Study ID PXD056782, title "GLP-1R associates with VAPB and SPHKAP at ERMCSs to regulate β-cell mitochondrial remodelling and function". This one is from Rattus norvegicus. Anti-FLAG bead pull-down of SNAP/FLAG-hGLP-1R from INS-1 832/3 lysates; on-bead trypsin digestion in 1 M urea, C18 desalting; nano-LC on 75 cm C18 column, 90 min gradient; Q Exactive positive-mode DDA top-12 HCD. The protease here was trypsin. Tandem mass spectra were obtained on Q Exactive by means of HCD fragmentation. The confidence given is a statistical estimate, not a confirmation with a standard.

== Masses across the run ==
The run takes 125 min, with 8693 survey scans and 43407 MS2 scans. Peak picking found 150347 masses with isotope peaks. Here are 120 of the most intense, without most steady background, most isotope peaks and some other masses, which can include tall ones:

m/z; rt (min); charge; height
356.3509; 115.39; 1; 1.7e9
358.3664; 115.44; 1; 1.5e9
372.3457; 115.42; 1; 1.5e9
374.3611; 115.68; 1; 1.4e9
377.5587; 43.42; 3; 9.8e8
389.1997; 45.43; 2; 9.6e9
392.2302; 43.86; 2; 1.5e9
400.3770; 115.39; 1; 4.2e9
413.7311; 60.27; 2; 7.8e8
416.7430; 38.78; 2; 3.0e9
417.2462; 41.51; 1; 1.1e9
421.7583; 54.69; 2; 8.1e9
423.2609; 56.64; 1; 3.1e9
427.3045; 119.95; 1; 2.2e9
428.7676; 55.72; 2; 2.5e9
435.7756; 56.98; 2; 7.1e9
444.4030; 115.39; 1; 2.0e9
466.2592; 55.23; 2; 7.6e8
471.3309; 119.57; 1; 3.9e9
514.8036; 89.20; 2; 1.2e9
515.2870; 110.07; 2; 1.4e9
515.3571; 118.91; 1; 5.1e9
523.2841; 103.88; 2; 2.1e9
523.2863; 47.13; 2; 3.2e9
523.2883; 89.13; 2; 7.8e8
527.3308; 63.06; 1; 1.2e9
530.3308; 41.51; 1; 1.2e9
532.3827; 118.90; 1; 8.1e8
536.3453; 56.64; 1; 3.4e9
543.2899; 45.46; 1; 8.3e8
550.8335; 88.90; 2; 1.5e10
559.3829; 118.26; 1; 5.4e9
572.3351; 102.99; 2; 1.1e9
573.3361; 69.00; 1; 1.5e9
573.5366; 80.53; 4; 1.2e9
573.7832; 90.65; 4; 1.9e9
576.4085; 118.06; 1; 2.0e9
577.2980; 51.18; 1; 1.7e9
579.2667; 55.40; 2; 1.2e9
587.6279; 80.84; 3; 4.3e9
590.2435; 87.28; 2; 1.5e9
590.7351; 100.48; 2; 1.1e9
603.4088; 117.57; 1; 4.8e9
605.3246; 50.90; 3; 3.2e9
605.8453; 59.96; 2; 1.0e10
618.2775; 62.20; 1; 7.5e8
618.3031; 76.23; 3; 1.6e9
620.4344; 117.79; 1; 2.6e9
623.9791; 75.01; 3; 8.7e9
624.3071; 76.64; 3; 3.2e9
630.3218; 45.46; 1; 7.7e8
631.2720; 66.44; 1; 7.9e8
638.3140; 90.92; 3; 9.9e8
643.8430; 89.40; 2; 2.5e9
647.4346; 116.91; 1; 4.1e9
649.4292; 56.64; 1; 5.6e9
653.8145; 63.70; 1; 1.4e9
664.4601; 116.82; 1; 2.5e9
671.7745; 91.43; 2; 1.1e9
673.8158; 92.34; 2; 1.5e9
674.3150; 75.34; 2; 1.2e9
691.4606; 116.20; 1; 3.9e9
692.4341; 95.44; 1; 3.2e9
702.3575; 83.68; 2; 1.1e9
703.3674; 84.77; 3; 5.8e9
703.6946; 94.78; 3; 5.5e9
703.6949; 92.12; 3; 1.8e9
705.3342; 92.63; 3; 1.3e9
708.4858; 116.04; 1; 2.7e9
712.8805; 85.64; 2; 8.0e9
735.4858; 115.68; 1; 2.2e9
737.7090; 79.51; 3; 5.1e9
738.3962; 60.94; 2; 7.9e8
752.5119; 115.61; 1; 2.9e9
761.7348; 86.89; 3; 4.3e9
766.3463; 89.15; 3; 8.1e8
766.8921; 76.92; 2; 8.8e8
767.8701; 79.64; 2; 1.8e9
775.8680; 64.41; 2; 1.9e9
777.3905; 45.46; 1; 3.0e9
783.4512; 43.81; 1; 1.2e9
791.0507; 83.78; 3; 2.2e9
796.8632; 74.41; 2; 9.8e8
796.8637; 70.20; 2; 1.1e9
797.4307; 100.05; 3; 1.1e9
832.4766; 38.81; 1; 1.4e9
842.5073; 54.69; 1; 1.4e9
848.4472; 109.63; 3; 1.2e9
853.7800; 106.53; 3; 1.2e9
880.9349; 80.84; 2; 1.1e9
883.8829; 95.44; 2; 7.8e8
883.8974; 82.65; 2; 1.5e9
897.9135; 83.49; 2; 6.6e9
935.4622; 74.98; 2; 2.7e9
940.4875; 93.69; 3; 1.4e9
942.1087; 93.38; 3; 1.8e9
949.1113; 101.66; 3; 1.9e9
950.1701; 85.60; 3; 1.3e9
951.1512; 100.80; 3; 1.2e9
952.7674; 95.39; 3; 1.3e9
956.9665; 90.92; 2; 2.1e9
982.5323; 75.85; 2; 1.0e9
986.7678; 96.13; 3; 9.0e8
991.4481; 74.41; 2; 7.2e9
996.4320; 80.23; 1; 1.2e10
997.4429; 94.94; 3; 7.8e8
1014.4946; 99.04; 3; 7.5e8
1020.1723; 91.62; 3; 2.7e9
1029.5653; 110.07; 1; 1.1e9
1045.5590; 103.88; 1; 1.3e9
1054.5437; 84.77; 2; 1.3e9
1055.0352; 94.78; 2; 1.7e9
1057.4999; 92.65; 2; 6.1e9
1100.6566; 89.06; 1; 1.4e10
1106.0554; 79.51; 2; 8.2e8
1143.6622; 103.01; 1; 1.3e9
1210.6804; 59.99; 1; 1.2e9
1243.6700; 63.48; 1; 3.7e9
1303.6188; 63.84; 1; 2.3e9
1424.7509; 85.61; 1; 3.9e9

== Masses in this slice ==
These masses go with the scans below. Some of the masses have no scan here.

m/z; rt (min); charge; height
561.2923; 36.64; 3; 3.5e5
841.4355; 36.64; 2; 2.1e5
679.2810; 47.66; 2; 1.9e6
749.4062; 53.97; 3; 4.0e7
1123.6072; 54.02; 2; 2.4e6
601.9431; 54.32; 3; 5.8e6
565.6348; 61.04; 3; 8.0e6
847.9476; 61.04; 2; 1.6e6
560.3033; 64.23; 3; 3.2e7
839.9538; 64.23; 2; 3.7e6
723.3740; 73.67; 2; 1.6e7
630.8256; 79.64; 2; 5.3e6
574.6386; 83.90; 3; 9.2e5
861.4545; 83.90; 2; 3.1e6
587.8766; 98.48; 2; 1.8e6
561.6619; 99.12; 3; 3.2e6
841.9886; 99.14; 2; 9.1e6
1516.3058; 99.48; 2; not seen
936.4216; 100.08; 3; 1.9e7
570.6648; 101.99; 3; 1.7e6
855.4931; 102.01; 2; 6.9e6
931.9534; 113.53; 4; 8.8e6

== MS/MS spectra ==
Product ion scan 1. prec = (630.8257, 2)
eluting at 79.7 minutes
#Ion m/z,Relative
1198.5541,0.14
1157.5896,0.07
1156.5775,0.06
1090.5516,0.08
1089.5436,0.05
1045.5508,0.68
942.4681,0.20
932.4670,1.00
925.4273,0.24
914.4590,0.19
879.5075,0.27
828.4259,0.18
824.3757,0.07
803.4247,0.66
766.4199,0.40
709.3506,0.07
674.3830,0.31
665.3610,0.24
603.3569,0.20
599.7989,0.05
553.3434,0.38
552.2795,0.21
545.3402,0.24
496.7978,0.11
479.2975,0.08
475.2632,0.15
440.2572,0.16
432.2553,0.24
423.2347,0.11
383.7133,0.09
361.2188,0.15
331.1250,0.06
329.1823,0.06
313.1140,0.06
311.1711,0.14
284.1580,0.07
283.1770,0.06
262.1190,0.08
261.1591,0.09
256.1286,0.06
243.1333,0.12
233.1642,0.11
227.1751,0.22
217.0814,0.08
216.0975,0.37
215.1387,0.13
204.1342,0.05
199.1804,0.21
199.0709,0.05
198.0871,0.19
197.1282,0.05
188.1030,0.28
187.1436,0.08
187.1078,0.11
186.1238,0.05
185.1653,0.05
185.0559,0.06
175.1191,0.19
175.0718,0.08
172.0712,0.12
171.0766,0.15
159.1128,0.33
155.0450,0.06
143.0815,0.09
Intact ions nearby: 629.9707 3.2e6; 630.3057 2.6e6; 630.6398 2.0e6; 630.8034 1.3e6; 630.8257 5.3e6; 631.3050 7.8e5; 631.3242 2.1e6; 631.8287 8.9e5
Ions assigned: 932.4670 [y8]; 1045.5508 [y9]; 803.4247 [y7]; 216.0975 [b2]; 159.1128 [SV-CO internal]; 674.3830 [y6]; 188.1030 [a2]; 545.3402 [y5]; 432.2553 [y4]; 914.4590 [y8-H2O]; 175.1191 [y1]; 198.0871 [b2-H2O]; 361.2188 [y3]; 311.1711 [b3-H2O]; 215.1387 [TL internal]; 243.1333 [LE internal]; 187.1078 [SV internal]; 187.1436 [TL-CO internal]; 329.1823 [b3]; 197.1282 [TL-H2O internal]; 199.0709 [b2-NH3]
Assignment: NTLEEELASVR
Match probability: 0.99
Probable second peptide in the scan: GNFNYIEFTR [z=2] - 172.0712 [b2]; 423.2347 [y3]; 552.2795 [y4]; 665.3610 [y5]; 828.4259 [y6]; 942.4681 [y7]

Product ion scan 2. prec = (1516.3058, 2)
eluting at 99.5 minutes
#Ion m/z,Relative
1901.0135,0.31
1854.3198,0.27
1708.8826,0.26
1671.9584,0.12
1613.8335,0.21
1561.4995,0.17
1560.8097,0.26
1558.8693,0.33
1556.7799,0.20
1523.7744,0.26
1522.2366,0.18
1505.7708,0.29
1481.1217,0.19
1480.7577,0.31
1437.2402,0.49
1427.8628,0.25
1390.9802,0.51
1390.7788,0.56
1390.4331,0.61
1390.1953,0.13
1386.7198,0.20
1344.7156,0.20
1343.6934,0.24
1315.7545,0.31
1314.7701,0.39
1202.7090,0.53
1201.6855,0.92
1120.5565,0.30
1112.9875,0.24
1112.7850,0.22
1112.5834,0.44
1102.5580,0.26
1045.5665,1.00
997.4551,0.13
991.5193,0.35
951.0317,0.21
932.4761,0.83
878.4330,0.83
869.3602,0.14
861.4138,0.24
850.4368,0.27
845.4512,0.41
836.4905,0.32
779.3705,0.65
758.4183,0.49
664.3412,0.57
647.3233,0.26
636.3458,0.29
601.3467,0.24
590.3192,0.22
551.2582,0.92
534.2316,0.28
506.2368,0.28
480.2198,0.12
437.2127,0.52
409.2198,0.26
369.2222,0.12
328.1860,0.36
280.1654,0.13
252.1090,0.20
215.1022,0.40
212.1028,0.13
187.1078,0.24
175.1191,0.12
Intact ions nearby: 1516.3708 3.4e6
Ions assigned: no ion series assigned
Assignment: no reliable match

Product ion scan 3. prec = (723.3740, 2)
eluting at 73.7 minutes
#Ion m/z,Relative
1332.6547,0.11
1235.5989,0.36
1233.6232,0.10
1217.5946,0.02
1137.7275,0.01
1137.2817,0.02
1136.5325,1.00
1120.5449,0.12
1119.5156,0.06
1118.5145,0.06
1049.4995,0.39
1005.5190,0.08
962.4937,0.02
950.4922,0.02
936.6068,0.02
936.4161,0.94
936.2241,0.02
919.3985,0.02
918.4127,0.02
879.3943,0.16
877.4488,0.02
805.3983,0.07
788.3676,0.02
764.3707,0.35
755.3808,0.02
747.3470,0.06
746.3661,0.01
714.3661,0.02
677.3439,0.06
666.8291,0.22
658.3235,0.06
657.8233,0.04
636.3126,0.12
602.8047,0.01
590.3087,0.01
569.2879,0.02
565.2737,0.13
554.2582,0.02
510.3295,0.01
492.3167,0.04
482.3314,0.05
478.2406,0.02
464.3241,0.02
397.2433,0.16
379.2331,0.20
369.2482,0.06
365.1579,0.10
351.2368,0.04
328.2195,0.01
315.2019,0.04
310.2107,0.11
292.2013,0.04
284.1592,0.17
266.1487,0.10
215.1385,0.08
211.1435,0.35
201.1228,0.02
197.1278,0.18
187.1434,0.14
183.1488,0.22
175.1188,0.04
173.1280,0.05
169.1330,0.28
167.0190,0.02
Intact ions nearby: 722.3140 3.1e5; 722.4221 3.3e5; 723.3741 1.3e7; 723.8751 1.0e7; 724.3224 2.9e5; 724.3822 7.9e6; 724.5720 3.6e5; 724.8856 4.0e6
Ions assigned: 1136.5325 [y11]; 936.4161 [y9]; 1049.4995 [y10]; 1235.5989 [y12]; 211.1435 [b2]; 764.3707 [y7]; 169.1330 [PV-CO internal]; 666.8291 [y13^2]; 183.1488 [a2]; 379.2331 [b4-H2O]; 197.1278 [PV internal]; 284.1592 [PVS internal]; 879.3943 [y8]; 397.2433 [b4]; 565.2737 [y5]; 636.3126 [y6]; 310.2107 [b3]; 1332.6547 [y13]; 266.1487 [PVS-H2O internal]; 365.1579 [y3]; 658.3235 [y13-H2O^2 isotope]; 369.2482 [a4]; 1119.5156 [y11-H2O isotope]; 1118.5145 [y11-H2O]; 747.3470 [y7-NH3]; 482.3314 [a5]; 173.1280 [SL-CO internal]; 175.1188 [y1]; 292.2013 [b3-H2O]; 657.8233 [y13-H2O^2]; 492.3167 [b5-H2O]; 478.2406 [y4]; 919.3985 [y9-NH3]; 201.1228 [SL internal]; 950.4922 [b10-H2O]; 569.2879 [PVSLGD internal]; 714.3661 [p-H2O^2]; 918.4127 [y9-H2O]; 1217.5946 [y12-H2O]; 510.3295 [b5]
Assignment: LPVSLGDQASISCR
Match probability: 0.99

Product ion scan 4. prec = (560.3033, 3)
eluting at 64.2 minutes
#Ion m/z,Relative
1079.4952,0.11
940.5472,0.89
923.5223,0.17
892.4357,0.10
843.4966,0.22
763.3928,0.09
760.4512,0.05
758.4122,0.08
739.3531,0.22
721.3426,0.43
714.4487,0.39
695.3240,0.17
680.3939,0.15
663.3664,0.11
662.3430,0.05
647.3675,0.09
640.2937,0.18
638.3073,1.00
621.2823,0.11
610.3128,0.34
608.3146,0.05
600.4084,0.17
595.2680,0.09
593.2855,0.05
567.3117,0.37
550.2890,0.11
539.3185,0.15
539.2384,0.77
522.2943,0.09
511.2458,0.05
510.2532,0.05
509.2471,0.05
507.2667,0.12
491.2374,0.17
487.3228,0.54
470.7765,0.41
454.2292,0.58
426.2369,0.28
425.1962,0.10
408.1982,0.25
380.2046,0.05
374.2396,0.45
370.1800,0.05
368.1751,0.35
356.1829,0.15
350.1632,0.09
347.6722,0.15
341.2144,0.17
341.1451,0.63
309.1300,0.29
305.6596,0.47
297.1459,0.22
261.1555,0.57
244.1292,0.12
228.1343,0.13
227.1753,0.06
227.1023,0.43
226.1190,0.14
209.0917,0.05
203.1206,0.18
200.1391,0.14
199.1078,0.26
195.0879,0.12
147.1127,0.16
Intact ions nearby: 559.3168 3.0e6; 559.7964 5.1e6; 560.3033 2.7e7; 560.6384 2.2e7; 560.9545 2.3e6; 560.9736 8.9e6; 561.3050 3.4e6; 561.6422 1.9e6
Ions assigned: 638.3073 [b6]; 940.5472 [y8]; 539.2384 [b5]; 341.1451 [PEN internal]; 454.2292 [PENI internal]; 261.1555 [y2]; 487.3228 [y4]; 374.2396 [y3]; 721.3426 [b7-H2O]; 227.1023 [PE internal]; 470.7765 [y8^2]; 714.4487 [y6]; 567.3117 [PENII internal]; 368.1751 [b3]; 610.3128 [a6]; 309.1300 [HGN internal]; 199.1078 [TP internal]; 408.1982 [VHGN internal]; 843.4966 [y7]; 739.3531 [b7]; 203.1206 [a2]; 923.5223 [y8-NH3]; 600.4084 [y5]; 147.1127 [y1]; 680.3939 [PENIIL internal]; 200.1391 [NI-CO internal]; 228.1343 [NI internal]; 195.0879 [HG internal]; 244.1292 [y2-NH3]; 1079.4952 [b10]; 621.2823 [b6-NH3]; 425.1962 [b4]; 350.1632 [b3-H2O]; 647.3675 [y12-H2O^2]; 227.1753 [II internal]; 370.1800 [b7^2]; 511.2458 [a5]; 209.0917 [PE-H2O internal]
Assignment: MVHGNVTPENIILNK
Match probability: 0.99

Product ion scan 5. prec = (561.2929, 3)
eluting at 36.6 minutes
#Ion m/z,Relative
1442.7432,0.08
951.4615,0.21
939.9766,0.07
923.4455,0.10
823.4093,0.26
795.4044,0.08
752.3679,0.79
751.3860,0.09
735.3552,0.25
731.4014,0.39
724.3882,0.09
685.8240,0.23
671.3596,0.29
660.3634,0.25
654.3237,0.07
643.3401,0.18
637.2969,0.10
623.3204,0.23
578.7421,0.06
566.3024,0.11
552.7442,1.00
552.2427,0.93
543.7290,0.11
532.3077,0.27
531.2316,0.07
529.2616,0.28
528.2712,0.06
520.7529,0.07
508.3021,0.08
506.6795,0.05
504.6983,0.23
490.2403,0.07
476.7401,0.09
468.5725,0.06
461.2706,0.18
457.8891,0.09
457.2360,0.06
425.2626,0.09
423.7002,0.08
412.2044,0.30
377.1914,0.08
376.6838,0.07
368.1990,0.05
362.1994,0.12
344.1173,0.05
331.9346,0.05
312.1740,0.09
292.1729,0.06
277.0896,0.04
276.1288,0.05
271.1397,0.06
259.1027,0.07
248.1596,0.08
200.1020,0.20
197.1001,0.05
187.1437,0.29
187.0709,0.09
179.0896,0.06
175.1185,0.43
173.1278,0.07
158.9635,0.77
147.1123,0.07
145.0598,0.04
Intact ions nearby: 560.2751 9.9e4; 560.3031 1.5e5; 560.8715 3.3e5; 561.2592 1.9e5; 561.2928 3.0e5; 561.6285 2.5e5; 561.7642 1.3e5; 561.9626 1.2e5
Ions assigned: 752.3679 [b8]; 731.4014 [y7]; 412.2044 [b9^2]; 532.3077 [y5]; 823.4093 [b9]; 660.3634 [y6]; 623.3204 [b7]; 951.4615 [b10]; 643.3401 [y6-NH3]; 461.2706 [y4]; 362.1994 [y3]; 566.3024 [b6]; 795.4044 [a9]; 248.1596 [y2]; 147.1123 [y1]; 376.6838 [b8^2]; 271.1397 [AQA internal]; 457.2360 [y9-NH3^2]; 368.1990 [b4]
Assignment: RPGGPTGEAQAQAVNTK
Match probability: 0.99

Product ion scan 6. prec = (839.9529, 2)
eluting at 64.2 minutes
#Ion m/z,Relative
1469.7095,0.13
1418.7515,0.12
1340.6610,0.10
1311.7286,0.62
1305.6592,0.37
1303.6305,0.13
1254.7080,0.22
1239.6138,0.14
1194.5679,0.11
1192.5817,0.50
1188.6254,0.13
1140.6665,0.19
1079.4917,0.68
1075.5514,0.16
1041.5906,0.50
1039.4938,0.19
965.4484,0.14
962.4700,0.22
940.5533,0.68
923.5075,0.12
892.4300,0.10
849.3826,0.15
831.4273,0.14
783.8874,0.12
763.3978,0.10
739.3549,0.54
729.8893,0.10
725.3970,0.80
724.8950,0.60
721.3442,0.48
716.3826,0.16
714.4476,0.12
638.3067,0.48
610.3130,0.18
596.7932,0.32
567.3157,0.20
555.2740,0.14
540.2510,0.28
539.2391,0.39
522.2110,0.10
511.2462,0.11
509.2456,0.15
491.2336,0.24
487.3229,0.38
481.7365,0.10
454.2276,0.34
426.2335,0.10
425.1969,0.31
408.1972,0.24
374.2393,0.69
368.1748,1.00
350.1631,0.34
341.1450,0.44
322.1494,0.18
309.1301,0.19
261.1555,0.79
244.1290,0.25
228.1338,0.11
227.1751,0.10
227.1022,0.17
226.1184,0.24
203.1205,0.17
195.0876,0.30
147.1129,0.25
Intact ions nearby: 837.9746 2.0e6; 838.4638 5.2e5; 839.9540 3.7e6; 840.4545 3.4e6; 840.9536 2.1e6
Same neutral mass as scan 4, in a different charge state and at about the same time. The peaks in common include scan 4's b7, b10, y1, y2, y3, y4, y6 and y8.
Ions assigned: 368.1748 [b3]; 725.3970 [y13^2 isotope]; 261.1555 [y2]; 374.2393 [y3]; 940.5533 [y8]; 1079.4917 [b10]; 1311.7286 [y12]; 724.8950 [y13^2]; 739.3549 [b7]; 1041.5906 [y9]; 1192.5817 [b11]; 638.3067 [b6]; 721.3442 [b7-H2O]; 341.1450 [PEN internal]; 539.2391 [b5]; 487.3229 [y4]; 1305.6592 [b12]; 350.1631 [b3-H2O]; 454.2276 [PENI internal]; 596.7932 [b11^2]; 425.1969 [b4]; 195.0876 [HG internal]; 540.2510 [b10^2]; 244.1290 [y2-NH3]; 147.1129 [y1]; 408.1972 [VHGN internal]; 1254.7080 [y11]; 567.3157 [PENII internal]; 309.1301 [HGN internal]; 1140.6665 [y10]; 610.3130 [a6]; 203.1205 [a2]; 227.1022 [PE internal]; 716.3826 [y13-NH3^2]; 965.4484 [b9]; 1418.7515 [b13]; 714.4476 [y6]; 511.2462 [a5]; 228.1338 [NI internal]; 522.2110 [b5-NH3]; 227.1751 [II internal]
Assignment: MVHGNVTPENIILNK
Match probability: 0.99

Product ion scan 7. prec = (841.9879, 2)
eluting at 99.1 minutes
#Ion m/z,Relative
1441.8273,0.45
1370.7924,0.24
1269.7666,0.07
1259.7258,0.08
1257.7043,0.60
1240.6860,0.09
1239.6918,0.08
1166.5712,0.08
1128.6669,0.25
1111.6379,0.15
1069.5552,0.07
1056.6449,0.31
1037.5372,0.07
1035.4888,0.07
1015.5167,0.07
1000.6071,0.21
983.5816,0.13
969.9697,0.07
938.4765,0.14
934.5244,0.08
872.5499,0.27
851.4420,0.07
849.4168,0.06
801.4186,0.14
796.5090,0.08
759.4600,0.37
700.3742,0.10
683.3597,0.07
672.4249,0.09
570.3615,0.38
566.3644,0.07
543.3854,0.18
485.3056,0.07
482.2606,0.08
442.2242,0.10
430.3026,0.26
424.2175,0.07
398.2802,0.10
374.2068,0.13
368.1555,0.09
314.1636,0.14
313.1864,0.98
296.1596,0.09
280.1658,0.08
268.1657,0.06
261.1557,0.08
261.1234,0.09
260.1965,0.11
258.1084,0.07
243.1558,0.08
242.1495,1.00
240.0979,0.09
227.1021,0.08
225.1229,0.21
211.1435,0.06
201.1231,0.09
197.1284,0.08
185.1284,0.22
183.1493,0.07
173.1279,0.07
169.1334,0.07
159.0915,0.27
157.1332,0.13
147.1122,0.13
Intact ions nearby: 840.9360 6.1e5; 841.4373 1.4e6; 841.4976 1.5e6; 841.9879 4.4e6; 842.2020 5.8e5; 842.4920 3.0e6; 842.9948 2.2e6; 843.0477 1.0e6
Ions assigned: 242.1495 [b2]; 313.1864 [b3]; 1257.7043 [y11]; 1441.8273 [y13]; 759.4600 [y7]; 872.5499 [y8]; 430.3026 [y4]; 1128.6669 [y10]; 1370.7924 [y12]; 185.1284 [AI internal]; 1000.6071 [y9]; 225.1229 [b2-NH3]; 543.3854 [y5]; 1111.6379 [y10-NH3]; 157.1332 [AI-CO internal]; 147.1122 [y1]; 983.5816 [y9-NH3]; 260.1965 [y2]; 201.1231 [LS internal]; 240.0979 [EQ-H2O internal]; 672.4249 [y6]; 296.1596 [b3-NH3]; 1240.6860 [y11-NH3]; 1239.6918 [y11-H2O]; 243.1558 [b2 isotope]; 173.1279 [LS-CO internal]; 258.1084 [EQ internal]
Assignment: LQAIEQQLSELGLLK
Match probability: 0.99

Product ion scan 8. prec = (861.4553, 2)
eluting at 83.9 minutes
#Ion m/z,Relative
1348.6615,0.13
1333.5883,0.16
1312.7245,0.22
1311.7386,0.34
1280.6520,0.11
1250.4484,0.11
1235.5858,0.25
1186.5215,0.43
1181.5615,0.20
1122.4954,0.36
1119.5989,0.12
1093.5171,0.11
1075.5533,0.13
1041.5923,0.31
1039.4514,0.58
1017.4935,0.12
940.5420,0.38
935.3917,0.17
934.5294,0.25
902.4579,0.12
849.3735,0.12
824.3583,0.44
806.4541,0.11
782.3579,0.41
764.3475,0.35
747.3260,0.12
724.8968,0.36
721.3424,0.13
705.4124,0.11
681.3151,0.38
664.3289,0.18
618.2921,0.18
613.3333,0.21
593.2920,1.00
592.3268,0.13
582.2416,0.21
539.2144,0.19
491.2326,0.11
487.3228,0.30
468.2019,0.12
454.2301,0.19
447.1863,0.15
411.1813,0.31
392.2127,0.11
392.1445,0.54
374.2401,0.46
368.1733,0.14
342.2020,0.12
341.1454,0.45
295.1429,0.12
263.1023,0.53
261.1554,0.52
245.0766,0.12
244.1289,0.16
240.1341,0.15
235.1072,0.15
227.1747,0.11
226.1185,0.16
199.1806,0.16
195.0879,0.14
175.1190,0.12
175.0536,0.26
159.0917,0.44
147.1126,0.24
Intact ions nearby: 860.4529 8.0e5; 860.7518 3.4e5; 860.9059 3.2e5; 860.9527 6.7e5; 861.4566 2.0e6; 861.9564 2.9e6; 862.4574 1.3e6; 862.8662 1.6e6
Relative to scan 6, this peptide measures about 43.00 Da heavier. Recurring here: that scan's y1, y2, y3, y4, y8, y9, y12 and y13^2. Shifted by that mass: scan 6's b3 to 411.1813, b4 to 468.2019, b5 to 582.2416, b6 to 681.3151, b7 to 782.3579.
Ions assigned: 261.1554 [y2]; 374.2401 [y3]; 341.1454 [PEN internal]; 782.3579 [b7]; 940.5420 [y8]; 681.3151 [b6]; 724.8968 [y13^2]; 1122.4954 [b10]; 764.3475 [b7-H2O]; 1311.7386 [y12]; 411.1813 [b3]; 1041.5923 [y9]; 487.3228 [y4]; 175.0536 [b1]; 1235.5858 [b11]; 147.1126 [y1]; 582.2416 [b5]; 454.2301 [PENI internal]; 618.2921 [b11^2]; 244.1289 [y2-NH3]; 1348.6615 [b12]; 468.2019 [b4]
Assignment: (carb)-MVHGNVTPENIILNK
Match probability: 0.85

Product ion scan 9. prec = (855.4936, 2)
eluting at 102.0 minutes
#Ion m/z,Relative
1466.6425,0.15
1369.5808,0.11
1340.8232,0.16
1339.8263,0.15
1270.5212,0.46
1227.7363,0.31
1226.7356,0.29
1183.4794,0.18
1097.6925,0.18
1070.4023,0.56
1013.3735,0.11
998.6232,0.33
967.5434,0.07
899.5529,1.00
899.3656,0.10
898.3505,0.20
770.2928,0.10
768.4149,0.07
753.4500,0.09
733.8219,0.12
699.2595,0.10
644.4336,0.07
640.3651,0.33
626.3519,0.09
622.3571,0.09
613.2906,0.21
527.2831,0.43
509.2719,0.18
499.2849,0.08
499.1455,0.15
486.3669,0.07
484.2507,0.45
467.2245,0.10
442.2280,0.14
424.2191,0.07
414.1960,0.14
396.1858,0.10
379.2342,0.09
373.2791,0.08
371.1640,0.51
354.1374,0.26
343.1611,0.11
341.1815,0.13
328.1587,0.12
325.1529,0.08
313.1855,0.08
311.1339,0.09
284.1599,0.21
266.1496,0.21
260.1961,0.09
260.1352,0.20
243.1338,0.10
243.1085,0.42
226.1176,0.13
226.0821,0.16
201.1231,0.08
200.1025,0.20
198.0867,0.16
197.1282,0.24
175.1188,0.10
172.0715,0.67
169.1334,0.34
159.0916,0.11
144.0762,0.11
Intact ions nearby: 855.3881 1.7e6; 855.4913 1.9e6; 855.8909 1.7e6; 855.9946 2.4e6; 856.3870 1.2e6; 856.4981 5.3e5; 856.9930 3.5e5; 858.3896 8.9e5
Ions assigned: 899.5529 [y9]; 172.0715 [b1]; 371.1640 [b3]; 484.2507 [b4]; 527.2831 [PSASAL internal]; 243.1085 [b2]; 169.1334 [VP-CO internal]; 998.6232 [y10]; 1227.7363 [y12 isotope]; 1226.7356 [y12]; 354.1374 [b3-NH3]; 197.1282 [VP internal]; 284.1599 [VPS internal]; 613.2906 [b5]; 266.1496 [VPS-H2O internal]; 200.1025 [AQ internal]; 1097.6925 [y11]; 1340.8232 [y13 isotope]; 226.0821 [b2-NH3]; 1339.8263 [y13]; 442.2280 [AQIE internal]; 414.1960 [PSASA internal]; 144.0762 [a1]; 343.1611 [PSAS internal]; 467.2245 [b4-NH3]; 243.1338 [IE internal]; 260.1961 [y2]; 373.2791 [y3]; 313.1855 [AQI internal]; 486.3669 [y4]; 644.4336 [y6]
Assignment: (carb)-QAQIEVVPSASALIIK
Match probability: 0.90

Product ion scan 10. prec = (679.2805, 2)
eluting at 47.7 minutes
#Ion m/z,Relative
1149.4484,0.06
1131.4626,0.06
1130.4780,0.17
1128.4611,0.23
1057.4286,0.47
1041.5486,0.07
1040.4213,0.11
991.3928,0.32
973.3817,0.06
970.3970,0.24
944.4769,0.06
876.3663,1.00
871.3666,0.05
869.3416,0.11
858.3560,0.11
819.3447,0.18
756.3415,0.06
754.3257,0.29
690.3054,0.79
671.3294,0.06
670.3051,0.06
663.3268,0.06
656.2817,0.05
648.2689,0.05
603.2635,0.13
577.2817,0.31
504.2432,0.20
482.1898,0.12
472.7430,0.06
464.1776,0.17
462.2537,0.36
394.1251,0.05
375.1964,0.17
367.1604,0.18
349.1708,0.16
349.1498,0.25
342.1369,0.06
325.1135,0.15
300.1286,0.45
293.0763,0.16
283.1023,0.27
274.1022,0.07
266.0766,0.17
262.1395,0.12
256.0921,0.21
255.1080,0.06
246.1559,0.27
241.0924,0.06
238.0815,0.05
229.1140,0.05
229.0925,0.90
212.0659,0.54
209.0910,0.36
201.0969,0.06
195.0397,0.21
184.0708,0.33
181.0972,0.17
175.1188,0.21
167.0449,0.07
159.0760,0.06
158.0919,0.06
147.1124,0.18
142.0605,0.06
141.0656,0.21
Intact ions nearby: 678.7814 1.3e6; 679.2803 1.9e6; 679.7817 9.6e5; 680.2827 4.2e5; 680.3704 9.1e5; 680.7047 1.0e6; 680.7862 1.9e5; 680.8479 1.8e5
Ions assigned: 876.3663 [y8]; 690.3054 [y6]; 209.0910 [b2]; 991.3928 [y9]; 246.1559 [y2]; 349.1498 [b4-H2O]; 256.0921 [GTD-H2O internal]; 175.1188 [y1]; 504.2432 [y4]; 367.1604 [b4]; 819.3447 [y7]; 464.1776 [b5-H2O]; 181.0972 [a2]; 375.1964 [y3]; 482.1898 [b5]; 858.3560 [y8-H2O]; 274.1022 [GTD internal]; 158.0919 [y1-NH3]; 1131.4626 [y11-H2O]; 1149.4484 [y11]; 973.3817 [y9-H2O]
Assignment: (pyro)-QPGTDGEGEEEAR
Match probability: 0.99

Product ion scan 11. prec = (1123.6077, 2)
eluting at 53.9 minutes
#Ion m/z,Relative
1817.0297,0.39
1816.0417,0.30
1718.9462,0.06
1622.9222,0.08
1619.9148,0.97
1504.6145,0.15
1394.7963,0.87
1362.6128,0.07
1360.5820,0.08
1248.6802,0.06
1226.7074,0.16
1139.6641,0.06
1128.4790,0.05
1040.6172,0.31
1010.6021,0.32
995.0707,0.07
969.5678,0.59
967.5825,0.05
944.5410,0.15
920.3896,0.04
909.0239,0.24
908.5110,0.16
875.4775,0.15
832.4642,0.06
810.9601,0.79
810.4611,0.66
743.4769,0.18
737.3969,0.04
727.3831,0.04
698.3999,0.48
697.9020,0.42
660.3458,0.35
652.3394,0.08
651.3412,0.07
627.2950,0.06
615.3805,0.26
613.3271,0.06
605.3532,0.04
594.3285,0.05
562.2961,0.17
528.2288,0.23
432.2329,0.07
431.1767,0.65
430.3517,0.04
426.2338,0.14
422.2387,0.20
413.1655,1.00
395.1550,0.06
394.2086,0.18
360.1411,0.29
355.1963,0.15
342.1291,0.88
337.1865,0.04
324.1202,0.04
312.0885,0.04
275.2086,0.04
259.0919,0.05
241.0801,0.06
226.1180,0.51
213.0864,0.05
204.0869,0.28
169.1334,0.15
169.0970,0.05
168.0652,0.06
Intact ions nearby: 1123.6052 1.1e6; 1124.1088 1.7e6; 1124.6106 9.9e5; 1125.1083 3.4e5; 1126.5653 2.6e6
Ions assigned: 413.1655 [b4-H2O]; 1619.9148 [y16]; 342.1291 [b3-H2O]; 1394.7963 [y14]; 810.9601 [y16^2 isotope]; 810.4611 [y16^2]; 431.1767 [b4]; 969.5678 [y9]; 226.1180 [PQ internal]; 698.3999 [y14^2 isotope]; 697.9020 [y14^2]; 1817.0297 [y18 isotope]; 1040.6172 [y10]; 1816.0417 [y18]; 360.1411 [b3]; 615.3805 [y6]; 528.2288 [b5]; 422.2387 [PVPQ internal]; 394.2086 [PQPA internal]; 743.4769 [y7]; 908.5110 [y18^2]; 1226.7074 [y12]; 355.1963 [PEK internal]; 426.2338 [APEK internal]; 1718.9462 [y17]; 241.0801 [b2-H2O]; 1139.6641 [y11]; 627.2950 [b6]; 259.0919 [b2]; 169.0970 [AP internal]; 605.3532 [y12-NH3^2]; 337.1865 [PEK-H2O internal]; 275.2086 [y2]
Assignment: (ac)-SETAPVPQPASVAPEKPAATKK
Match probability: 0.99

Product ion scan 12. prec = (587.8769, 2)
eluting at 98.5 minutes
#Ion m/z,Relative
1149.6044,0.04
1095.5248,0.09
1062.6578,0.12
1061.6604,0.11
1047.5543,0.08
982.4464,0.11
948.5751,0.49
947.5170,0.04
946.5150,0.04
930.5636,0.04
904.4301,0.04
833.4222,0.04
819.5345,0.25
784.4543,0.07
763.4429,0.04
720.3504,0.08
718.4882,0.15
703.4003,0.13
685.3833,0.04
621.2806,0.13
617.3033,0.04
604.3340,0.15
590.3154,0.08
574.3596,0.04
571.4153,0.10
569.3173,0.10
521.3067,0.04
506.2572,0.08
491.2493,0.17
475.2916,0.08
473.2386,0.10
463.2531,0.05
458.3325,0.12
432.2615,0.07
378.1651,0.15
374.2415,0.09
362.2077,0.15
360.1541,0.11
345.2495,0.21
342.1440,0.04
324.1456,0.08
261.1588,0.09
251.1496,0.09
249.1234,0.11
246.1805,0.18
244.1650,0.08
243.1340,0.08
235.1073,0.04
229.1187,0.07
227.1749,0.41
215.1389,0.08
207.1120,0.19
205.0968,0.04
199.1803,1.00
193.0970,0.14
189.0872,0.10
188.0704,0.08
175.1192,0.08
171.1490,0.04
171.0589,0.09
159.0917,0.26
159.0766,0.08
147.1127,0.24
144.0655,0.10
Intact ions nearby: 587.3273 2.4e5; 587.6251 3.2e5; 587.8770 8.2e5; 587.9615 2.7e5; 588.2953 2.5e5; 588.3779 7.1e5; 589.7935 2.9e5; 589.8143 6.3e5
Ions assigned: 199.1803 [a2]; 948.5751 [y8]; 227.1749 [b2]; 819.5345 [y7]; 147.1127 [y1]; 345.2495 [y3]; 246.1805 [y2]; 491.2493 [LETF internal]; 378.1651 [ETF internal]; 604.3340 [b5]; 362.2077 [TFL internal]; 718.4882 [y6]; 458.3325 [y4]; 1062.6578 [y9 isotope]; 1061.6604 [y9]; 249.1234 [TF internal]; 360.1541 [ETF-H2O internal]; 571.4153 [y5]; 261.1588 [FL internal]; 374.2415 [FLI internal]; 243.1340 [LE internal]; 475.2916 [TFLI internal]; 215.1389 [LE-CO internal]; 930.5636 [y8-H2O]
Assignment: LLETFLIVVK
Match probability: 0.99

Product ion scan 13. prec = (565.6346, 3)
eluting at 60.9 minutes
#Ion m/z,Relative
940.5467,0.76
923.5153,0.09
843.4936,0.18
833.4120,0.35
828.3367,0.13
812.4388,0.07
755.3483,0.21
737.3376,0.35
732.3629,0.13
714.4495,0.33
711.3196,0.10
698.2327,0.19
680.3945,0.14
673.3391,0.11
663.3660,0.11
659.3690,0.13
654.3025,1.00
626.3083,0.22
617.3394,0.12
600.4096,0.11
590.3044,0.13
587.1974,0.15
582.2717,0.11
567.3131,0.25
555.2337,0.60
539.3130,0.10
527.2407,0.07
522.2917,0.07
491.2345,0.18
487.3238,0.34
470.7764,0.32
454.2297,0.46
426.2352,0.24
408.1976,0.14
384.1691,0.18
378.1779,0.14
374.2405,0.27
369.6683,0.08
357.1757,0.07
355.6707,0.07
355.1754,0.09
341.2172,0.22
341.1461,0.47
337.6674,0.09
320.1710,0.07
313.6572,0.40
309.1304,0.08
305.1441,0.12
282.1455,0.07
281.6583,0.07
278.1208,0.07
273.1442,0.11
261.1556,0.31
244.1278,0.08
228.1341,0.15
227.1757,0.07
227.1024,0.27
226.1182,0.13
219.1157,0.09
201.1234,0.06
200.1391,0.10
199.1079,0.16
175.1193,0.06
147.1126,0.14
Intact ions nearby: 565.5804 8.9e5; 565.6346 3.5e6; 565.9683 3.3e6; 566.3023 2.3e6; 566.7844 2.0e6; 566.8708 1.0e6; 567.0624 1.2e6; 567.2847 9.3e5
Compared with scan 6, the neutral mass is about 15.99 Da heavier. Shared peaks include that scan's y1, y2, y3, y4, y6 and y8. Shifted by that mass: scan 6's b3 to 384.1691, b5 to 555.2337, b6 to 654.3025, b7 to 755.3483.
Ions assigned: 654.3025 [b6]; 940.5467 [y8]; 555.2337 [b5]; 341.1461 [PEN internal]; 454.2297 [PENI internal]; 737.3376 [b7-H2O]; 487.3238 [y4]; 714.4495 [y6]; 470.7764 [y8^2]; 261.1556 [y2]; 374.2405 [y3]; 227.1024 [PE internal]; 567.3131 [PENII internal]; 341.2172 [NII internal]; 626.3083 [a6]; 755.3483 [b7]; 384.1691 [b3]; 491.2345 [b5-CH4SO]; 843.4936 [y7]; 199.1079 [TP internal]; 228.1341 [NI internal]; 378.1779 [b7^2]; 147.1126 [y1]; 680.3945 [PENIIL internal]; 408.1976 [VHGN internal]; 590.3044 [b6-CH4SO]; 600.4096 [y5]; 200.1391 [NI-CO internal]; 923.5153 [y8-NH3]; 219.1157 [a2]; 244.1278 [y2-NH3]; 369.6683 [b7-NH3^2]; 309.1304 [HGN internal]; 527.2407 [a5]; 278.1208 [b5^2]; 227.1757 [II internal]; 320.1710 [b3-CH4SO]; 357.1757 [ENI internal]; 201.1234 [VT internal]
Assignment: M(ox)VHGNVTPENIILNK
Match probability: 0.98

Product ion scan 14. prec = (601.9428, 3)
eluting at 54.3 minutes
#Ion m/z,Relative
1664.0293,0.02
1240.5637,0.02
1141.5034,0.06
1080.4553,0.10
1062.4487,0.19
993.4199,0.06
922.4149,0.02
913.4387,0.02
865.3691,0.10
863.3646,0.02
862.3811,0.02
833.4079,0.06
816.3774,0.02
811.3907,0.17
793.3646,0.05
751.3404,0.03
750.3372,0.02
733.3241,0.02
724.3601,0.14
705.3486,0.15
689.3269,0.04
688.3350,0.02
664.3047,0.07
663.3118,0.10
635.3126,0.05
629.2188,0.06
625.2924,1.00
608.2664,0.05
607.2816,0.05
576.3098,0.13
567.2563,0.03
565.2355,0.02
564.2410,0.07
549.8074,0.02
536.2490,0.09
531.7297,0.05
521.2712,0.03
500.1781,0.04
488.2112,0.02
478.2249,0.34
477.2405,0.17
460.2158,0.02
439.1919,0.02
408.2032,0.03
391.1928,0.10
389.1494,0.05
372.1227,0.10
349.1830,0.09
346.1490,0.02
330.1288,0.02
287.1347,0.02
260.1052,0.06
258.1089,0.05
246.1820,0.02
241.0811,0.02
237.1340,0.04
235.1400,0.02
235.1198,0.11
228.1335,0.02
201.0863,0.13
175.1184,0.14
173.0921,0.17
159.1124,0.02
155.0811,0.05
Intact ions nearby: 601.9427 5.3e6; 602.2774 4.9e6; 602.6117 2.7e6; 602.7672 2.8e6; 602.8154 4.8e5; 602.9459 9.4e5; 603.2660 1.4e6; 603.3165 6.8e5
Ions assigned: 625.2924 [y5]; 478.2249 [y4]; 1062.4487 [b10-H2O]; 811.3907 [y7]; 173.0921 [a2]; 724.3601 [y6]; 175.1184 [y1]; 201.0863 [b2]; 235.1198 [PH internal]; 1080.4553 [b10]; 391.1928 [y3]; 865.3691 [b8]; 663.3118 [b6]; 664.3047 [PHVSDQ internal]; 564.2410 [b5]; 993.4199 [b9]; 1141.5034 [y10]; 607.2816 [y5-H2O]; 635.3126 [a6]; 793.3646 [y14-H2O^2]; 531.7297 [b10-H2O^2]; 608.2664 [y5-NH3]; 689.3269 [y12^2]; 237.1340 [HV internal]; 439.1919 [HVSD internal]; 1240.5637 [y11]; 460.2158 [y4-H2O]; 330.1288 [b3]; 922.4149 [y8-NH3]; 750.3372 [b7]; 488.2112 [b9-H2O^2]; 287.1347 [y2-NH3]
Assignment: AEEPHVSDQSVFSSER
Match probability: 0.99

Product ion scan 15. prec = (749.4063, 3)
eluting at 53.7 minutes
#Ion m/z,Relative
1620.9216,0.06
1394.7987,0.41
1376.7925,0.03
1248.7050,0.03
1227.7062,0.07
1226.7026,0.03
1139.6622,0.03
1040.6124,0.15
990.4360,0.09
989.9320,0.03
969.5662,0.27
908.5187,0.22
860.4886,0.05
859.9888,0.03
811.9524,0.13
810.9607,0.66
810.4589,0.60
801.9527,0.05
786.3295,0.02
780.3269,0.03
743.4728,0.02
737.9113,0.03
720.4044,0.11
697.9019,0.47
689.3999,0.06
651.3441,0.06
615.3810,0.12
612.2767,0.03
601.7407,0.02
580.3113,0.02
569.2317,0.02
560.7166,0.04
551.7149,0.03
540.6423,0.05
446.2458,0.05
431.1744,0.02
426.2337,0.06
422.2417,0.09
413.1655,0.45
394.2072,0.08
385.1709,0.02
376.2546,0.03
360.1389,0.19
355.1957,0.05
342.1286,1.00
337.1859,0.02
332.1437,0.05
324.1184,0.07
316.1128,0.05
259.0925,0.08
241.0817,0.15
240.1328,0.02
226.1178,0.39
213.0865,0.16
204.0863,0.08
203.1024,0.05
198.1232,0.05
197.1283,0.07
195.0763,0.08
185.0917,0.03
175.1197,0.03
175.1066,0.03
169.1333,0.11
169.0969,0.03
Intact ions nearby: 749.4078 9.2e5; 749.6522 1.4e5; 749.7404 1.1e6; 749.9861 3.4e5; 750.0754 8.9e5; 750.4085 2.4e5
Same neutral mass as scan 11, at another charge and at about the same time. Shared peaks include that scan's y9, y10, y11, y12, y14, y14^2, y16^2 and y18^2.
Ions assigned: 342.1286 [b3-H2O]; 810.9607 [y16^2 isotope]; 810.4589 [y16^2]; 697.9019 [y14^2]; 413.1655 [b4-H2O]; 1394.7987 [y14]; 226.1178 [PQ internal]; 969.5662 [y9]; 908.5187 [y18^2]; 360.1389 [b3]; 241.0817 [b2-H2O]; 1040.6124 [y10]; 615.3810 [y6]; 169.1333 [PV-CO internal]; 422.2417 [PVPQ internal]; 259.0925 [b2]; 394.2072 [PQPA internal]; 197.1283 [PV internal]; 426.2337 [APEK internal]; 689.3999 [y14-NH3^2]; 332.1437 [a3]; 198.1232 [PQ-CO internal]; 801.9527 [y16-NH3^2]; 860.4886 [y17^2 isotope]; 355.1957 [PEK internal]; 1226.7026 [y12]; 1376.7925 [y14-H2O]; 859.9888 [y17^2]; 1139.6622 [y11]; 169.0969 [AP internal]; 376.2546 [y3]; 431.1744 [b4]; 337.1859 [PEK-H2O internal]; 240.1328 [PAA internal]; 580.3113 [PQPASV internal]; 743.4728 [y7]
Assignment: (ac)-SETAPVPQPASVAPEKPAATKK
Match probability: 0.99

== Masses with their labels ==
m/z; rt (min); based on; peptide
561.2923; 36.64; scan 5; RPGGPTGEAQAQAVNTK
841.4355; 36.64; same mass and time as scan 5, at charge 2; RPGGPTGEAQAQAVNTK
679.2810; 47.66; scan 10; (pyro)-QPGTDGEGEEEAR
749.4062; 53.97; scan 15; (ac)-SETAPVPQPASVAPEKPAATKK
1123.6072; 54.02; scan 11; (ac)-SETAPVPQPASVAPEKPAATKK
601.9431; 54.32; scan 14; AEEPHVSDQSVFSSER
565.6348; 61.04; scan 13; M(ox)VHGNVTPENIILNK
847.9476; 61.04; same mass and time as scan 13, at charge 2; M(ox)VHGNVTPENIILNK
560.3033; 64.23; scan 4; MVHGNVTPENIILNK
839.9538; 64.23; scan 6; MVHGNVTPENIILNK
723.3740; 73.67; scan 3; LPVSLGDQASISCR
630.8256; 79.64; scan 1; NTLEEELASVR
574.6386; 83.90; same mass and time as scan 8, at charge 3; (carb)-MVHGNVTPENIILNK
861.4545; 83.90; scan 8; (carb)-MVHGNVTPENIILNK
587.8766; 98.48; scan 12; LLETFLIVVK
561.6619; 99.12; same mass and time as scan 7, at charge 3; LQAIEQQLSELGLLK
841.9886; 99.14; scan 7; LQAIEQQLSELGLLK
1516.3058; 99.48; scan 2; unknown
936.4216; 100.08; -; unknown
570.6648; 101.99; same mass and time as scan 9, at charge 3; (carb)-QAQIEVVPSASALIIK
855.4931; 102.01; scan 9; (carb)-QAQIEVVPSASALIIK
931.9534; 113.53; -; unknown